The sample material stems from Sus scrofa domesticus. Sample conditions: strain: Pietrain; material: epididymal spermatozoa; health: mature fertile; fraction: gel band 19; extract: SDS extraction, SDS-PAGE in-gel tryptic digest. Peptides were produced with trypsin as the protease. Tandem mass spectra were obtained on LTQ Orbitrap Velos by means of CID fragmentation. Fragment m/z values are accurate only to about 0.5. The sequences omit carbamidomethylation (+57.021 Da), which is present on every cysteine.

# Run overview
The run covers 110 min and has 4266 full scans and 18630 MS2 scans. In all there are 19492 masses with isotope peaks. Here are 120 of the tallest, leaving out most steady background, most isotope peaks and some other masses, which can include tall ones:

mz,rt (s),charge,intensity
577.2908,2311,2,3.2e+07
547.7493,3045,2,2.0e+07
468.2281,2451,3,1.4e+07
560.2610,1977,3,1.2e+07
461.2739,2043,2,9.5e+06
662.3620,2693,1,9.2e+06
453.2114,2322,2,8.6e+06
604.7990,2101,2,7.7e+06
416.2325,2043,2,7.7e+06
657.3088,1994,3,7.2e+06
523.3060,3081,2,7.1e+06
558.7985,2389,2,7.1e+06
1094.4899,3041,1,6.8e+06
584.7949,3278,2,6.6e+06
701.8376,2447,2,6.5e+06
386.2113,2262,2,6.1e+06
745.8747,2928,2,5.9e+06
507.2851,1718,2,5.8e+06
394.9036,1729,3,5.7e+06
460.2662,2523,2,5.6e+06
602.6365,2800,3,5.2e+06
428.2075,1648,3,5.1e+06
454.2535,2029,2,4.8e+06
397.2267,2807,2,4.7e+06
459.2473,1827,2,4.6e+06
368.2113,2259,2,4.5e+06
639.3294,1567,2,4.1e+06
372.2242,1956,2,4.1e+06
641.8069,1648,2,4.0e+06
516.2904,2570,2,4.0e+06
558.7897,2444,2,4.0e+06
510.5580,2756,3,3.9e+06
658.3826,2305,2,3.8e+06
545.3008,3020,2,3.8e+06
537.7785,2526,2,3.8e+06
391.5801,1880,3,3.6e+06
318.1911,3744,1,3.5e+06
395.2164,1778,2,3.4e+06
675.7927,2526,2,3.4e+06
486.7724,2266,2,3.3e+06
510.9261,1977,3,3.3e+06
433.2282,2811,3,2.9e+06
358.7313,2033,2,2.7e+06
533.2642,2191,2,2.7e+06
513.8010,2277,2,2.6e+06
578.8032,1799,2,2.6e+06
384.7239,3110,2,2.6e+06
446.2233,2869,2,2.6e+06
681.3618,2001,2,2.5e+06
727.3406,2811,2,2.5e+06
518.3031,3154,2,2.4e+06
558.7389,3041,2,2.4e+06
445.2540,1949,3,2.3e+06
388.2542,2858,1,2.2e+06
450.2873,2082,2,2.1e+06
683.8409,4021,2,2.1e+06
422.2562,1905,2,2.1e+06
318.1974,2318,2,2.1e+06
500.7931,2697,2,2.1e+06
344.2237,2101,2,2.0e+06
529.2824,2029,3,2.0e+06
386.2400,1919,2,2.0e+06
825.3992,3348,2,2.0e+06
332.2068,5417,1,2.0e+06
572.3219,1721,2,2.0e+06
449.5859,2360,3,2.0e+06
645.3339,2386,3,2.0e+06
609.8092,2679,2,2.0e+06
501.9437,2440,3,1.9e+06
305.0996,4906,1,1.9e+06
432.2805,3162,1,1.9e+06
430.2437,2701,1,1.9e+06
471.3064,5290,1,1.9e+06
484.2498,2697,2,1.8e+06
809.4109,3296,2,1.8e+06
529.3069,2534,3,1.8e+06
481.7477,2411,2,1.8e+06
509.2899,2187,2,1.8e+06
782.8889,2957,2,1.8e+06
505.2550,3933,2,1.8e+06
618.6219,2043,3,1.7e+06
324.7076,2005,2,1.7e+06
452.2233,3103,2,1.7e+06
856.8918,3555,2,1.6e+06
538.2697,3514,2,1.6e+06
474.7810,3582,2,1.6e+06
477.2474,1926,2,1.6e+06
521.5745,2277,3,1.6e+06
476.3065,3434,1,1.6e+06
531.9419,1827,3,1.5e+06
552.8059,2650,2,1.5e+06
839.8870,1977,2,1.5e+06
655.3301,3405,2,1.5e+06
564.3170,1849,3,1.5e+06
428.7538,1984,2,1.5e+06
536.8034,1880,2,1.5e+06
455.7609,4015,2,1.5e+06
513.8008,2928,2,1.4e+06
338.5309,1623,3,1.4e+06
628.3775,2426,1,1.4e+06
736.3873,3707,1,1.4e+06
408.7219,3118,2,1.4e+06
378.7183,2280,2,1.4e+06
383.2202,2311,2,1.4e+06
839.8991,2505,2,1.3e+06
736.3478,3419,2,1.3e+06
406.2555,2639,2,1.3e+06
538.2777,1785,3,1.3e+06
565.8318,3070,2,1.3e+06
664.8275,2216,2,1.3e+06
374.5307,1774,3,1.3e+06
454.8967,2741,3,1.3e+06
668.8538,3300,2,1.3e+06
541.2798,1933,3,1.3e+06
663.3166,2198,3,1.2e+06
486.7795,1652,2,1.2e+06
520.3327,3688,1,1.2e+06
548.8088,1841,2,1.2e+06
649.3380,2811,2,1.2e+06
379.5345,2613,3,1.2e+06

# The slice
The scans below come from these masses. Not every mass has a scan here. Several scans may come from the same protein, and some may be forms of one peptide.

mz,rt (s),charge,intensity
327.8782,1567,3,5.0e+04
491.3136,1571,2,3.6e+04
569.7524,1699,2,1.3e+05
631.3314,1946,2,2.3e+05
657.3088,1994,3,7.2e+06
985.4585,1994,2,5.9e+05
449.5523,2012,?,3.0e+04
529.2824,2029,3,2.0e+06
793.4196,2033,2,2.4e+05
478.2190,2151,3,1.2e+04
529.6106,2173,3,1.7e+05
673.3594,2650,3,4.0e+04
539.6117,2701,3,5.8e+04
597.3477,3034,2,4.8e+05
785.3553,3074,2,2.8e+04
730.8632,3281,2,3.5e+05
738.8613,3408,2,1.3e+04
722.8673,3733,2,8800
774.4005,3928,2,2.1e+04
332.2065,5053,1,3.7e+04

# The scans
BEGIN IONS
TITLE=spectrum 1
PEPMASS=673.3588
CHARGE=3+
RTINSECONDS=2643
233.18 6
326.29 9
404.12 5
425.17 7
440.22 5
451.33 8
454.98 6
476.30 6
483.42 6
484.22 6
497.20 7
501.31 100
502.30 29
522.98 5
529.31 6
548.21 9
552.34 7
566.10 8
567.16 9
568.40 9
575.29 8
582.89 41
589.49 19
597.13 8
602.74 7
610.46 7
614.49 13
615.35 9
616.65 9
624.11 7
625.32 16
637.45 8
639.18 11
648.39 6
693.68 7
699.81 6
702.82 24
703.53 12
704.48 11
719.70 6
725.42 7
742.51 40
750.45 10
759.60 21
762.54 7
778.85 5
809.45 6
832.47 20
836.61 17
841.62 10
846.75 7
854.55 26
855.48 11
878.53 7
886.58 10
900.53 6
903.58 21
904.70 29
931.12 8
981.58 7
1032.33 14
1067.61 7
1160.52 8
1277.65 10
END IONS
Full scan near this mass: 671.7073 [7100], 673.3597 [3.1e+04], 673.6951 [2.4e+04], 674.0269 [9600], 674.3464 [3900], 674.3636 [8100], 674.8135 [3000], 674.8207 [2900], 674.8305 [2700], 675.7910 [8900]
Fragment annotation: [(326.29, "b(3)"), (476.30, "b(9)++"), (483.42, "y(5)-H2O"), (501.31, "y(5)"), (502.30, "y(5) 13C"), (552.34, "b(5)-NH3"), (582.89, "y(11)++"), (589.49, "b(11)++"), (614.49, "y(6)"), (639.18, "b(12)++"), (648.39, "b(6)-H2O"), (702.82, "b(13)++"), (742.51, "y(7)"), (750.45, "b(14)-H2O++"), (759.60, "b(14)++"), (836.61, "b(8)-H2O"), (841.62, "y(8)"), (854.55, "b(8)"), (855.48, "b(8) 13C"), (904.70, "y(17)++"), (1067.61, "y(10)")]
Peptide call: PLDSRPSTPPEVQLPAASR
Reliability: 99%

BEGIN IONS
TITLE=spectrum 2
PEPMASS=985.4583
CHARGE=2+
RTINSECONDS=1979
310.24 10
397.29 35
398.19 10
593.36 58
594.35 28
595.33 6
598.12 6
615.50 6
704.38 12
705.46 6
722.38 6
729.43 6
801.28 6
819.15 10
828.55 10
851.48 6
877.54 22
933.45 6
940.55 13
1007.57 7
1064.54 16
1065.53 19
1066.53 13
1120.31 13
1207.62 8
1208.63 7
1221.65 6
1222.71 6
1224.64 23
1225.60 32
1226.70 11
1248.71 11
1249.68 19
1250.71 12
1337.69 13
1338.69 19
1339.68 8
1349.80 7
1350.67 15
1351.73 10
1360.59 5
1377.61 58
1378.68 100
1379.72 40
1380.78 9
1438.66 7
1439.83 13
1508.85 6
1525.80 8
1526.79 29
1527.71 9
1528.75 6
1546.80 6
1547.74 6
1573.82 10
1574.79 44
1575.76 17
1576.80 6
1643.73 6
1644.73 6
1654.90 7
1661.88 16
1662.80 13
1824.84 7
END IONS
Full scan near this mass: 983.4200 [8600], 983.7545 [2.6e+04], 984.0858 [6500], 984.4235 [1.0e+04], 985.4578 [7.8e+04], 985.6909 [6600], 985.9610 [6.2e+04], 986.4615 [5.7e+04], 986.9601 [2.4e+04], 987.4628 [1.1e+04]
Fragment annotation: [(310.24, "y(2)"), (397.29, "y(3)"), (398.19, "y(3) 13C"), (593.36, "y(5)"), (594.35, "y(5) 13C"), (704.38, "y(6)-H2O"), (722.38, "y(6)"), (729.43, "b(7)-NH3"), (851.48, "y(7)"), (1007.57, "y(8)"), (1064.54, "y(9)"), (1207.62, "y(10)-NH3"), (1208.63, "y(10)-NH3 13C"), (1224.64, "y(10)"), (1248.71, "b(11)"), (1337.69, "y(11)"), (1360.59, "b(12)-NH3"), (1377.61, "b(12)"), (1438.66, "y(12)"), (1508.85, "y(13)-NH3"), (1525.80, "y(13)"), (1573.82, "b(14)"), (1643.73, "b(15)-NH3"), (1644.73, "b(15)-NH3 13C")]
Peptide call: GCVQSTLCGREEPVSYK
Reliability: 99%

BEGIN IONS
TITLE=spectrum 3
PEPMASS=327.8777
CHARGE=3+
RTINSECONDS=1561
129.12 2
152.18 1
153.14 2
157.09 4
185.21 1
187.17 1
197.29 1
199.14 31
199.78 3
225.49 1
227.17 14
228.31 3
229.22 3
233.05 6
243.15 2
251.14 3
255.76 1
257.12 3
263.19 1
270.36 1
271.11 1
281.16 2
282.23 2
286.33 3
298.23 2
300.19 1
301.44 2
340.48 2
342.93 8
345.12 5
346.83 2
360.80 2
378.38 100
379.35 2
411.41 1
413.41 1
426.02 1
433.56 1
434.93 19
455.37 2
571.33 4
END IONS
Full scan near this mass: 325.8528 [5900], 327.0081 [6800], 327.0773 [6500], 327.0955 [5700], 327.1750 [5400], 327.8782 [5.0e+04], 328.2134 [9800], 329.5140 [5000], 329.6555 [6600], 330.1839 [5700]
Fragment annotation: [(199.14, "a(2)"), (227.17, "b(2)"), (286.33, "y(5)++"), (342.93, "y(6)++"), (378.38, "y(7)++"), (434.93, "y(8)++"), (571.33, "y(5)")]
Peptide call: LLAINRPGK
Reliability: 99%

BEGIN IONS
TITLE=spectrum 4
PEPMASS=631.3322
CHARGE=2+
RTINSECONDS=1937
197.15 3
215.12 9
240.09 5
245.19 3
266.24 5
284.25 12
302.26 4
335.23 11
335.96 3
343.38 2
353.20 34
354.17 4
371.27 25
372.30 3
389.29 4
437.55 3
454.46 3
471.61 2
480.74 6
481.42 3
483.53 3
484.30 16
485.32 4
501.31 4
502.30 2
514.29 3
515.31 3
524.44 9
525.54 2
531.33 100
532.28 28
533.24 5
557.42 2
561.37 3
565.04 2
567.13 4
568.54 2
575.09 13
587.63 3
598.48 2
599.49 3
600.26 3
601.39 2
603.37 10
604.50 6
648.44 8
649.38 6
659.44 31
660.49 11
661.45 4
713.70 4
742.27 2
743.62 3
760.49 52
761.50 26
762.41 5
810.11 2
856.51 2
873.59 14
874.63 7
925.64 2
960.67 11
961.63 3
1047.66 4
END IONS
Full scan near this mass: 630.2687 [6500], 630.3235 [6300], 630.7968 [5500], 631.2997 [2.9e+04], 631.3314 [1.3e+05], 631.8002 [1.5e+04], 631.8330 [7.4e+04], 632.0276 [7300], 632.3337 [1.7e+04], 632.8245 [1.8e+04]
Fragment annotation: [(197.15, "b(2)-H2O"), (215.12, "b(2)"), (284.25, "b(3)-H2O"), (302.26, "b(3)"), (371.27, "b(4)-H2O"), (372.30, "b(4)-H2O 13C"), (389.29, "b(4)"), (484.30, "b(5)-H2O"), (485.32, "b(5)-H2O 13C"), (502.30, "b(5)"), (514.29, "y(4)-NH3"), (524.44, "y(9)++"), (531.33, "y(4)"), (532.28, "y(4) 13C"), (575.09, "y(10)++"), (603.37, "b(6)"), (659.44, "y(5)"), (660.49, "y(5) 13C"), (760.49, "y(6)"), (761.50, "y(6) 13C"), (856.51, "y(7)-NH3"), (873.59, "y(7)"), (874.63, "y(7) 13C"), (960.67, "y(8)"), (961.63, "y(8) 13C"), (1047.66, "y(9)")]
Peptide call: [+42.0106]-ATSSLTKPQMR
Reliability: 99%

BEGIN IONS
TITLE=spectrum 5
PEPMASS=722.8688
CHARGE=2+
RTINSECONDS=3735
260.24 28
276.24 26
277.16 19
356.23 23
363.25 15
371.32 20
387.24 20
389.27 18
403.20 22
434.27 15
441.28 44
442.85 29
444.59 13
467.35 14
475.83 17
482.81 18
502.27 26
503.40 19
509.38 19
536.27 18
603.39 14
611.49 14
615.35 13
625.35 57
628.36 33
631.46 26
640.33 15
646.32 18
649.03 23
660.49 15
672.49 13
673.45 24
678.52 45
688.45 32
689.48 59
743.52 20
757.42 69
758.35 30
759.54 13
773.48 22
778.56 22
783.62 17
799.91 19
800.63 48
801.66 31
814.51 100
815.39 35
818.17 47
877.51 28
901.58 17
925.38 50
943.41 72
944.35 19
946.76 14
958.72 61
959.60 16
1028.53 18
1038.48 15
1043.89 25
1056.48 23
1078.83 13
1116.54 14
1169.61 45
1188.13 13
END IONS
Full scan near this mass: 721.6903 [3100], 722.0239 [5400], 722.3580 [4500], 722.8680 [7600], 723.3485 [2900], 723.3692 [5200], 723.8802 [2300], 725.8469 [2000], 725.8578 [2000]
Fragment annotation: [(276.24, "b(2)"), (363.25, "y(3)"), (371.32, "b(3)-H2O"), (389.27, "b(3)"), (434.27, "y(4)"), (502.27, "b(4)"), (603.39, "a(5)"), (631.46, "b(5)"), (660.49, "y(6)"), (688.45, "b(6)"), (757.42, "y(7)"), (758.35, "y(7) 13C"), (814.51, "y(8)"), (815.39, "y(8) 13C"), (943.41, "y(9)"), (944.35, "y(9) 13C"), (1056.48, "y(10)"), (1169.61, "y(11)")]
Peptide call: FQLLEGPPEAMGR
Reliability: 99%

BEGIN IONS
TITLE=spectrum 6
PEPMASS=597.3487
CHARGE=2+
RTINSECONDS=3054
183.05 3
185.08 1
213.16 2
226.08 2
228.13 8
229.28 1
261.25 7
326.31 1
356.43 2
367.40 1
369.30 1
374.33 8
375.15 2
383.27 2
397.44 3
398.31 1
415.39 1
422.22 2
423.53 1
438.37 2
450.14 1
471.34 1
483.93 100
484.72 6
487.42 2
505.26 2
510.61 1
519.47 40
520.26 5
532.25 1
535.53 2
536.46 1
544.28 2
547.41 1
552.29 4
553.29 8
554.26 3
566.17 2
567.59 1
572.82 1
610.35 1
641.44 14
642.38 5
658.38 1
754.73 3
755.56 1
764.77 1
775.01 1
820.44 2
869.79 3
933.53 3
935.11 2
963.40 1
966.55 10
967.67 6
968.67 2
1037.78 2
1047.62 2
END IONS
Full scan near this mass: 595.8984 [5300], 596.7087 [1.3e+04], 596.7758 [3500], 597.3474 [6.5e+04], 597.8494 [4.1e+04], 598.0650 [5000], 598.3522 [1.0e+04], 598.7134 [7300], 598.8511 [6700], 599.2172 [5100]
Fragment annotation: [(228.13, "b(3)"), (261.25, "y(2)"), (374.33, "y(3)"), (375.15, "y(3) 13C"), (483.93, "y(9)++"), (519.47, "y(10)++"), (553.29, "b(6)"), (554.26, "b(6) 13C"), (641.44, "y(6)"), (642.38, "y(6) 13C"), (820.44, "b(9)"), (933.53, "b(10)"), (966.55, "y(9)"), (967.67, "y(9) 13C")]
Peptide call: GVAPDIGPIINK
Reliability: 99%

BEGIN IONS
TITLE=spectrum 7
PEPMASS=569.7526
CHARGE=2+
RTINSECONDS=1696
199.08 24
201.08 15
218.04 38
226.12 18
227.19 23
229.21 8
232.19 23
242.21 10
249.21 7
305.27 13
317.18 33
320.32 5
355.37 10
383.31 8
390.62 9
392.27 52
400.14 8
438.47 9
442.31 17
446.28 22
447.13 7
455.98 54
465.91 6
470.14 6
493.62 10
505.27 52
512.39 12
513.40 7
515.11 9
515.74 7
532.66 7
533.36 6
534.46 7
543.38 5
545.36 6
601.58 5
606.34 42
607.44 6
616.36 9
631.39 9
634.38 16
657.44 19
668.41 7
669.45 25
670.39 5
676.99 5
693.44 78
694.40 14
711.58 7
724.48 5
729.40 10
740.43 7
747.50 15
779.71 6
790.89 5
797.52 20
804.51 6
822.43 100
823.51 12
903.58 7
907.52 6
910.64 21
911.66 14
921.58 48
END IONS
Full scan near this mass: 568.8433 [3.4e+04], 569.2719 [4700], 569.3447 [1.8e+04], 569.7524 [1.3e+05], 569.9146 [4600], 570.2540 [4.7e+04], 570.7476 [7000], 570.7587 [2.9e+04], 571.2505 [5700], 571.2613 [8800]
Fragment annotation: [(218.04, "b(2)"), (232.19, "y(2)"), (317.18, "b(3)"), (392.27, "y(3)"), (446.28, "b(4)"), (447.13, "b(4) 13C"), (505.27, "y(4)"), (533.36, "b(5)"), (606.34, "y(5)"), (607.44, "y(5) 13C"), (616.36, "b(6)-H2O"), (634.38, "b(6)"), (693.44, "y(6)"), (694.40, "y(6) 13C"), (729.40, "b(7)-H2O"), (747.50, "b(7)"), (804.51, "y(7)-H2O"), (822.43, "y(7)"), (823.51, "y(7) 13C"), (903.58, "y(8)-H2O"), (907.52, "b(8)"), (921.58, "y(8)")]
Peptide call: GCVQ[+0.9840]STLCGR
Reliability: 99%

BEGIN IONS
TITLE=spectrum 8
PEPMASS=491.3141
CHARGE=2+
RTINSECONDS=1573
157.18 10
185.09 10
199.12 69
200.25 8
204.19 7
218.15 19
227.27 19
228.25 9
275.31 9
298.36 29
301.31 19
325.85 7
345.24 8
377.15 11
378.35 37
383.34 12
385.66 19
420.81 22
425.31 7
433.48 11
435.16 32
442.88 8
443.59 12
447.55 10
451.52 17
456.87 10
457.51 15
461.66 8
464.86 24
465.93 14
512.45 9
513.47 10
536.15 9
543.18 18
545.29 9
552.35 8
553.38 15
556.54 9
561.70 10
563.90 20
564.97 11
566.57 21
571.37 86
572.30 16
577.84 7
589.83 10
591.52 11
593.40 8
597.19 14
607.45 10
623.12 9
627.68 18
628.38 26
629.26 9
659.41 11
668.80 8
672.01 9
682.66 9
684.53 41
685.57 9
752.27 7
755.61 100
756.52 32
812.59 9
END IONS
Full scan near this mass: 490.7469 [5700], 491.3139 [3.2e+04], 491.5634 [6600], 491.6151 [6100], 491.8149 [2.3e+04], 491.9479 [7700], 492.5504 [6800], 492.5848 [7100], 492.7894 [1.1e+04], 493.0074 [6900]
The same neutral mass as scan 3, at another charge and at about the same time. The peaks in common include that scan's b(2), y(5), y(7)++ and y(8)++.
Fragment annotation: [(204.19, "y(2)"), (227.27, "b(2)"), (298.36, "b(3)"), (301.31, "y(3)"), (378.35, "y(7)++"), (435.16, "y(8)++"), (457.51, "y(4)"), (571.37, "y(5)"), (572.30, "y(5) 13C"), (684.53, "y(6)"), (685.57, "y(6) 13C"), (755.61, "y(7)"), (756.52, "y(7) 13C")]
Peptide call: LLAINRPGK
Reliability: 99%

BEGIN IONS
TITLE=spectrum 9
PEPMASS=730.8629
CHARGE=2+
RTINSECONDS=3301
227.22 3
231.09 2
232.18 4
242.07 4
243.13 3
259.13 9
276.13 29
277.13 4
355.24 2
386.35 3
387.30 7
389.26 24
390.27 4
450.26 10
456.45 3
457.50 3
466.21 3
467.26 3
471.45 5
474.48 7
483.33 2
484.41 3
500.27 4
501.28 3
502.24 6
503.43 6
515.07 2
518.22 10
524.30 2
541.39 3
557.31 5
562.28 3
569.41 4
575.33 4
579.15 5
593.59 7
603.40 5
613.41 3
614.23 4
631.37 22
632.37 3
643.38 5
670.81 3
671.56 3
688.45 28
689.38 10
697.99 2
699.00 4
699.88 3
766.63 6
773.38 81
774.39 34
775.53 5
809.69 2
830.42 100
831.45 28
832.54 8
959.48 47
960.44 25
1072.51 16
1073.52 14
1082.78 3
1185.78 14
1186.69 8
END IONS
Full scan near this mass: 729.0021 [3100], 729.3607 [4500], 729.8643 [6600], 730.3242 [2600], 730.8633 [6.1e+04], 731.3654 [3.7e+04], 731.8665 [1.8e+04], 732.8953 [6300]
Relative to scan 5, the neutral mass is about 15.99 Da heavier. Recurring here: that scan's b(2), b(3), b(4), b(5) and b(6). Moved by the same mass: that scan's y(4) to 450.26, y(7) to 773.38, y(8) to 830.42, y(9) to 959.48, y(10) to 1072.51.
Fragment annotation: [(232.18, "y(2)"), (259.13, "b(2)-NH3"), (276.13, "b(2)"), (387.30, "y(7)++"), (389.26, "b(3)"), (390.27, "b(3) 13C"), (450.26, "y(4)"), (484.41, "b(4)-H2O"), (502.24, "b(4)"), (562.28, "y(5)-NH3"), (579.15, "y(5)"), (603.40, "a(5)"), (613.41, "b(5)-H2O"), (631.37, "b(5)"), (632.37, "b(5) 13C"), (688.45, "b(6)"), (689.38, "b(6) 13C"), (773.38, "y(7)"), (774.39, "y(7) 13C"), (830.42, "y(8)"), (831.45, "y(8) 13C"), (959.48, "y(9)"), (960.44, "y(9) 13C"), (1072.51, "y(10)"), (1073.52, "y(10) 13C"), (1185.78, "y(11)"), (1186.69, "y(11) 13C")]
Peptide call: FQLLEGPPEAM[+15.9949]GR
Reliability: 99%

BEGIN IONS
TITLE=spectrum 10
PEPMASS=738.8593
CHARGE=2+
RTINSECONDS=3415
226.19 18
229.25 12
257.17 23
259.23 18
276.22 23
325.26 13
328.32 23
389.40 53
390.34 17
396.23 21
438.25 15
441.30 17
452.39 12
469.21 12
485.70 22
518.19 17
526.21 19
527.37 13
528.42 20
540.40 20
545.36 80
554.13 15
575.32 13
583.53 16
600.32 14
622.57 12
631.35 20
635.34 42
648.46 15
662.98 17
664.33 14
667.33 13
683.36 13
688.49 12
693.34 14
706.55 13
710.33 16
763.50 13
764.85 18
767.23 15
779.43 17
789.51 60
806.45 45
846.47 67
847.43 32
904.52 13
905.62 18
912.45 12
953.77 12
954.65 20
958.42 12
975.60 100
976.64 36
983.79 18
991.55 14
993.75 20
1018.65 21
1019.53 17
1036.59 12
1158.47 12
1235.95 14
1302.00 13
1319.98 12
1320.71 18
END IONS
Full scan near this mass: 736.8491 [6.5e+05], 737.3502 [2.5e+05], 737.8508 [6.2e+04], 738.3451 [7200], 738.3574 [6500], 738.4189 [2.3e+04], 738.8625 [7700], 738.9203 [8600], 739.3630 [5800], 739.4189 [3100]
Fragment annotation: [(259.23, "b(2)-NH3"), (276.22, "b(2)"), (389.40, "b(3)"), (390.34, "b(3) 13C"), (631.35, "b(5)"), (688.49, "b(6)"), (789.51, "y(7)"), (846.47, "y(8)"), (847.43, "y(8) 13C"), (975.60, "y(9)"), (976.64, "y(9) 13C"), (993.75, "b(9)-H2O")]
Peptide call: FQLLEGPPEAM[+31.9898]GR
Reliability: 35%

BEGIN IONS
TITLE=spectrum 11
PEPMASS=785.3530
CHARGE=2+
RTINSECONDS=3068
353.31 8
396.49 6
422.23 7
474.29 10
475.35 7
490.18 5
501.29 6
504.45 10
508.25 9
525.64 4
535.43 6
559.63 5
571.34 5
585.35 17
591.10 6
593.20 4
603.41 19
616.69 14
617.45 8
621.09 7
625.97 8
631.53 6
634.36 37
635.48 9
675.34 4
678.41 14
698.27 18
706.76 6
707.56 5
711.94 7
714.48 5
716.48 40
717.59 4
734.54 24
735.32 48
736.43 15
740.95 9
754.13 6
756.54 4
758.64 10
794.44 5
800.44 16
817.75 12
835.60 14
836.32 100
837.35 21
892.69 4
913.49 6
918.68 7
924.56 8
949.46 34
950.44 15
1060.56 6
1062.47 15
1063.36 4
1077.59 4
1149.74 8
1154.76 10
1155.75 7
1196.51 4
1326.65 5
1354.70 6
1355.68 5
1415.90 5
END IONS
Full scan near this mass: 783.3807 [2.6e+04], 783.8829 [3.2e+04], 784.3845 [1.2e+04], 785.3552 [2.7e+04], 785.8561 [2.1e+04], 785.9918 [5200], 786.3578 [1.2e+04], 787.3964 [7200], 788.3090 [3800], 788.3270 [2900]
Fragment annotation: [(474.29, "y(4)"), (490.18, "b(5)-H2O"), (508.25, "b(5)"), (603.41, "b(6)-H2O"), (634.36, "y(5)"), (635.48, "y(5) 13C"), (716.48, "b(7)-H2O"), (717.59, "b(7)-H2O 13C"), (734.54, "b(7)"), (735.32, "y(6)"), (736.43, "y(6) 13C"), (835.60, "b(8)"), (836.32, "y(7)"), (837.35, "y(7) 13C"), (918.68, "b(9)-H2O"), (949.46, "y(8)"), (950.44, "y(8) 13C"), (1062.47, "y(9)"), (1063.36, "y(9) 13C"), (1149.74, "y(10)")]
Peptide call: GVTYSLITTCCTGH
Reliability: 99%

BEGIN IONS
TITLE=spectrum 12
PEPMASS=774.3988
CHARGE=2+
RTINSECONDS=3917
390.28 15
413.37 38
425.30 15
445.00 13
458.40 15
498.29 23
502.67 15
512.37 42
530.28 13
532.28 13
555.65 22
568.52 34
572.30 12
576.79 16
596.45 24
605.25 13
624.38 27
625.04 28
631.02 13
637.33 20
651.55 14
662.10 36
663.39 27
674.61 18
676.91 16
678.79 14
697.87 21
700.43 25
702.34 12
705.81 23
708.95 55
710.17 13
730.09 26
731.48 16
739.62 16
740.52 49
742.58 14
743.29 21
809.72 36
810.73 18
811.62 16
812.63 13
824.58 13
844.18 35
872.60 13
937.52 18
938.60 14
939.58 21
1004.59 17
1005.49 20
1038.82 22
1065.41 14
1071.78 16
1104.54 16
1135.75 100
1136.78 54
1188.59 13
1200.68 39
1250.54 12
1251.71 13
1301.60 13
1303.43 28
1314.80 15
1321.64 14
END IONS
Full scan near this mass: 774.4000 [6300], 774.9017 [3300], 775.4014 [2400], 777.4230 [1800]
Fragment annotation: [(413.37, "b(4)"), (568.52, "y(11)++"), (605.25, "y(5)"), (708.95, "b(14)++ or y(14)-H2O++"), (739.62, "b(8)"), (809.72, "y(7)"), (810.73, "y(7) 13C"), (937.52, "y(9)"), (938.60, "y(9) 13C"), (1038.82, "y(10)"), (1071.78, "b(11)"), (1135.75, "y(11)"), (1136.78, "y(11) 13C"), (1200.68, "b(12)"), (1250.54, "y(12)"), (1321.64, "y(13)")]
Peptide call: LLADPTGAFGKETDL
Reliability: 99%

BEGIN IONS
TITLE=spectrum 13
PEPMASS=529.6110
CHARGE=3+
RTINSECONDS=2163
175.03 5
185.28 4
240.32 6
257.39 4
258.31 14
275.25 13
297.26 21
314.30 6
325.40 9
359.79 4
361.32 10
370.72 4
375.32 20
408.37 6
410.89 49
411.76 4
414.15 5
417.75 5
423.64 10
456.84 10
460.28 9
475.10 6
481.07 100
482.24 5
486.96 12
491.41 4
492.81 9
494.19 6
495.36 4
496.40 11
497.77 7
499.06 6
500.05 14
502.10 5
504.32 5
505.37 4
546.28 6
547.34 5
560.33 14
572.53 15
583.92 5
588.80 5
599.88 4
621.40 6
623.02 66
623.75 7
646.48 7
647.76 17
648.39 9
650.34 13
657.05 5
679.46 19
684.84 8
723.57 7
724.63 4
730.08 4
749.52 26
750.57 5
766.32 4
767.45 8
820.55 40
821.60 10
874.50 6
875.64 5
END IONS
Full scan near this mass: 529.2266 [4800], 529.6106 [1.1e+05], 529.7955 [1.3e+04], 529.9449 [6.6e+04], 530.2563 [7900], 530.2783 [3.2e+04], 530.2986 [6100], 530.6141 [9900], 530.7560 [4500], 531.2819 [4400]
Fragment annotation: [(275.25, "y(2)"), (375.32, "b(8)-H2O++"), (410.89, "y(7)++"), (460.28, "y(8)++"), (560.33, "y(5)"), (572.53, "y(10)++"), (623.02, "y(11)++"), (650.34, "b(7)-H2O"), (657.05, "b(13)++"), (679.46, "y(12)++"), (723.57, "y(6)"), (724.63, "y(6) 13C"), (730.08, "y(13)++"), (749.52, "y(14)-H2O++ or b(8)-H2O"), (767.45, "b(8)"), (820.55, "y(7)"), (821.60, "y(7) 13C")]
Peptide call: AGTITSHVPYGIN[+0.9840]QK
Reliability: 90%

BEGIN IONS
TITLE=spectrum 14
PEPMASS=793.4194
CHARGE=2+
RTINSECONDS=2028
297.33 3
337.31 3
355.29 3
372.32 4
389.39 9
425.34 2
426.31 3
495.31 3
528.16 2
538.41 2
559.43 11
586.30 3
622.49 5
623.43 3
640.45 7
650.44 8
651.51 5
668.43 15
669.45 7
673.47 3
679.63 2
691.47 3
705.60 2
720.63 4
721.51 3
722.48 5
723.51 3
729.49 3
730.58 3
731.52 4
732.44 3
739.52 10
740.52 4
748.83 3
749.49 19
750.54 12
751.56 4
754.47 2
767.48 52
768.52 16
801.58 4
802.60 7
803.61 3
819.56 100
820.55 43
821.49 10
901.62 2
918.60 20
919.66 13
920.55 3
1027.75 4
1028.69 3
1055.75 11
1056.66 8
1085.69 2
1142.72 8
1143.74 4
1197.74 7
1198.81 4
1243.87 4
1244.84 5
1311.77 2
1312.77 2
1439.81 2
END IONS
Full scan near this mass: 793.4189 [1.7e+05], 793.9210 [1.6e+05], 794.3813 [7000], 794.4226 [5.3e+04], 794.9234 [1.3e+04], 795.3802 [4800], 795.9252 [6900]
Fragment annotation: [(372.32, "y(3)-NH3"), (389.39, "y(3)"), (426.31, "b(5)-H2O"), (559.43, "y(5)"), (622.49, "y(11)++"), (640.45, "a(7)"), (650.44, "b(7)-H2O"), (668.43, "b(7)"), (669.45, "b(7) 13C"), (722.48, "y(6)"), (729.49, "y(13)++"), (739.52, "a(8)"), (749.49, "b(8)-H2O"), (750.54, "b(8)-H2O 13C"), (767.48, "b(8)"), (768.52, "b(8) 13C"), (802.60, "y(7)-NH3"), (803.61, "y(7)-NH3 13C"), (819.56, "y(7)"), (820.55, "y(7) 13C"), (901.62, "y(8)-NH3"), (918.60, "y(8)"), (919.66, "y(8) 13C"), (1027.75, "b(10)"), (1055.75, "y(9)"), (1056.66, "y(9) 13C"), (1142.72, "y(10)"), (1143.74, "y(10) 13C"), (1197.74, "b(12)"), (1198.81, "b(12) 13C"), (1243.87, "y(11)"), (1311.77, "b(13)"), (1439.81, "b(14)")]
Peptide call: AGTITSHVPYGINQK
Reliability: 99%

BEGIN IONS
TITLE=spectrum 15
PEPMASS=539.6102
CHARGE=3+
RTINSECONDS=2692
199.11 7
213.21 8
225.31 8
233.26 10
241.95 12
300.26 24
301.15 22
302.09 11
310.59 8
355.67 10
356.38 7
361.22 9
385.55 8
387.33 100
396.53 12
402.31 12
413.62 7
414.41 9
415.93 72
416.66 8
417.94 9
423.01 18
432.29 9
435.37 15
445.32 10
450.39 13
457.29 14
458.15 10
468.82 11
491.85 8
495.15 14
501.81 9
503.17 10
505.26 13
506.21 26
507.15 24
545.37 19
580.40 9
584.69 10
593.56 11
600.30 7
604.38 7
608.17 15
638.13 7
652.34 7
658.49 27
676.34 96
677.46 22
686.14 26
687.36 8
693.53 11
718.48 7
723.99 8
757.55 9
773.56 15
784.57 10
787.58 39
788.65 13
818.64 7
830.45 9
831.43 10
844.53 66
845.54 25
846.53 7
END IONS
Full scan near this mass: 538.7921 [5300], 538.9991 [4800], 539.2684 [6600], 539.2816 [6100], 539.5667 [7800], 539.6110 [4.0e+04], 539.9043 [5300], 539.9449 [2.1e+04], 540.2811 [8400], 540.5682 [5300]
Compared with scan 9, this peptide measures about 156.10 Da heavier. The peaks in common include that scan's y(4), y(7)++ and y(8). Shifted by that mass: scan 9's b(2) to 432.29 (b(3) here), b(3) to 545.37 (b(4) here), b(4) to 658.49 (b(5) here), b(5) to 787.58 (b(6) here), b(6) to 844.53 (b(7) here).
Fragment annotation: [(361.22, "y(3)-H2O"), (387.33, "y(7)++"), (415.93, "y(8)++"), (423.01, "b(7)++"), (432.29, "b(3)"), (450.39, "y(4)"), (545.37, "b(4)"), (593.56, "y(11)++"), (658.49, "b(5)"), (676.34, "y(6)"), (677.46, "y(6) 13C"), (693.53, "b(12)++"), (787.58, "b(6)"), (788.65, "b(6) 13C"), (830.45, "y(8)"), (844.53, "b(7)"), (845.54, "b(7) 13C")]
Peptide call: RFQLLEGPPEAM[+15.9949]GR
Reliability: 99%

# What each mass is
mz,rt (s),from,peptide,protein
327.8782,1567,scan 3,LLAINRPGK,LIPE
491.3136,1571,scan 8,LLAINRPGK,LIPE
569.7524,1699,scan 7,GCVQ[+0.9840]STLCGR,SPACA4
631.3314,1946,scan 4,[+42.0106]-ATSSLTKPQMR,COX6C
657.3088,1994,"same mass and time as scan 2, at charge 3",GCVQSTLCGREEPVSYK,SPACA4
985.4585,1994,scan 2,GCVQSTLCGREEPVSYK,SPACA4
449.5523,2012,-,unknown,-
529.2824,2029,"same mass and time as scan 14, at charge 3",AGTITSHVPYGINQK,Cytosolic 5'-nucleotidase 1B (A0A4X1U7R5)
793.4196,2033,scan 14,AGTITSHVPYGINQK,Cytosolic 5'-nucleotidase 1B (A0A4X1U7R5)
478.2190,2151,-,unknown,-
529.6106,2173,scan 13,AGTITSHVPYGIN[+0.9840]QK,Cytosolic 5'-nucleotidase 1B (A0A4X1U7R5)
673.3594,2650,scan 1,PLDSRPSTPPEVQLPAASR,Cytosolic 5'-nucleotidase 1B (A0A4X1U7R5)
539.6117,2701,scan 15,RFQLLEGPPEAM[+15.9949]GR,GDI1
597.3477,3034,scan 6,GVAPDIGPIINK,SPACA4
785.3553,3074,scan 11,GVTYSLITTCCTGH,SPACA4
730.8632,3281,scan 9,FQLLEGPPEAM[+15.9949]GR,GDI1
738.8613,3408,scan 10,FQLLEGPPEAM[+31.9898]GR (only a guess),"GDI1, if the peptide is right"
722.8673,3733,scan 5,FQLLEGPPEAMGR,GDI1
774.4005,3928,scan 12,LLADPTGAFGKETDL,PRDX5
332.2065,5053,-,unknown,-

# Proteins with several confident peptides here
- Scans 1, 13 and 14: 2 peptides of Cytosolic 5'-nucleotidase 1B (LOC100516797, A0A4X1U7R5). These scans cover residues 181-199 and 614-628 of its 631 residues.
- Scans 2, 6, 7 and 11: 4 peptides of Sperm acrosome associated 4 (SPACA4, D5K890). These scans cover residues 52-94 of its 126 residues.
- Scans 5, 9 and 15: 2 peptides of Rab GDP dissociation inhibitor (GDI1, A0A287BJD1). These scans cover residues 118-131 of its 561 residues. Scan 10 may belong here too.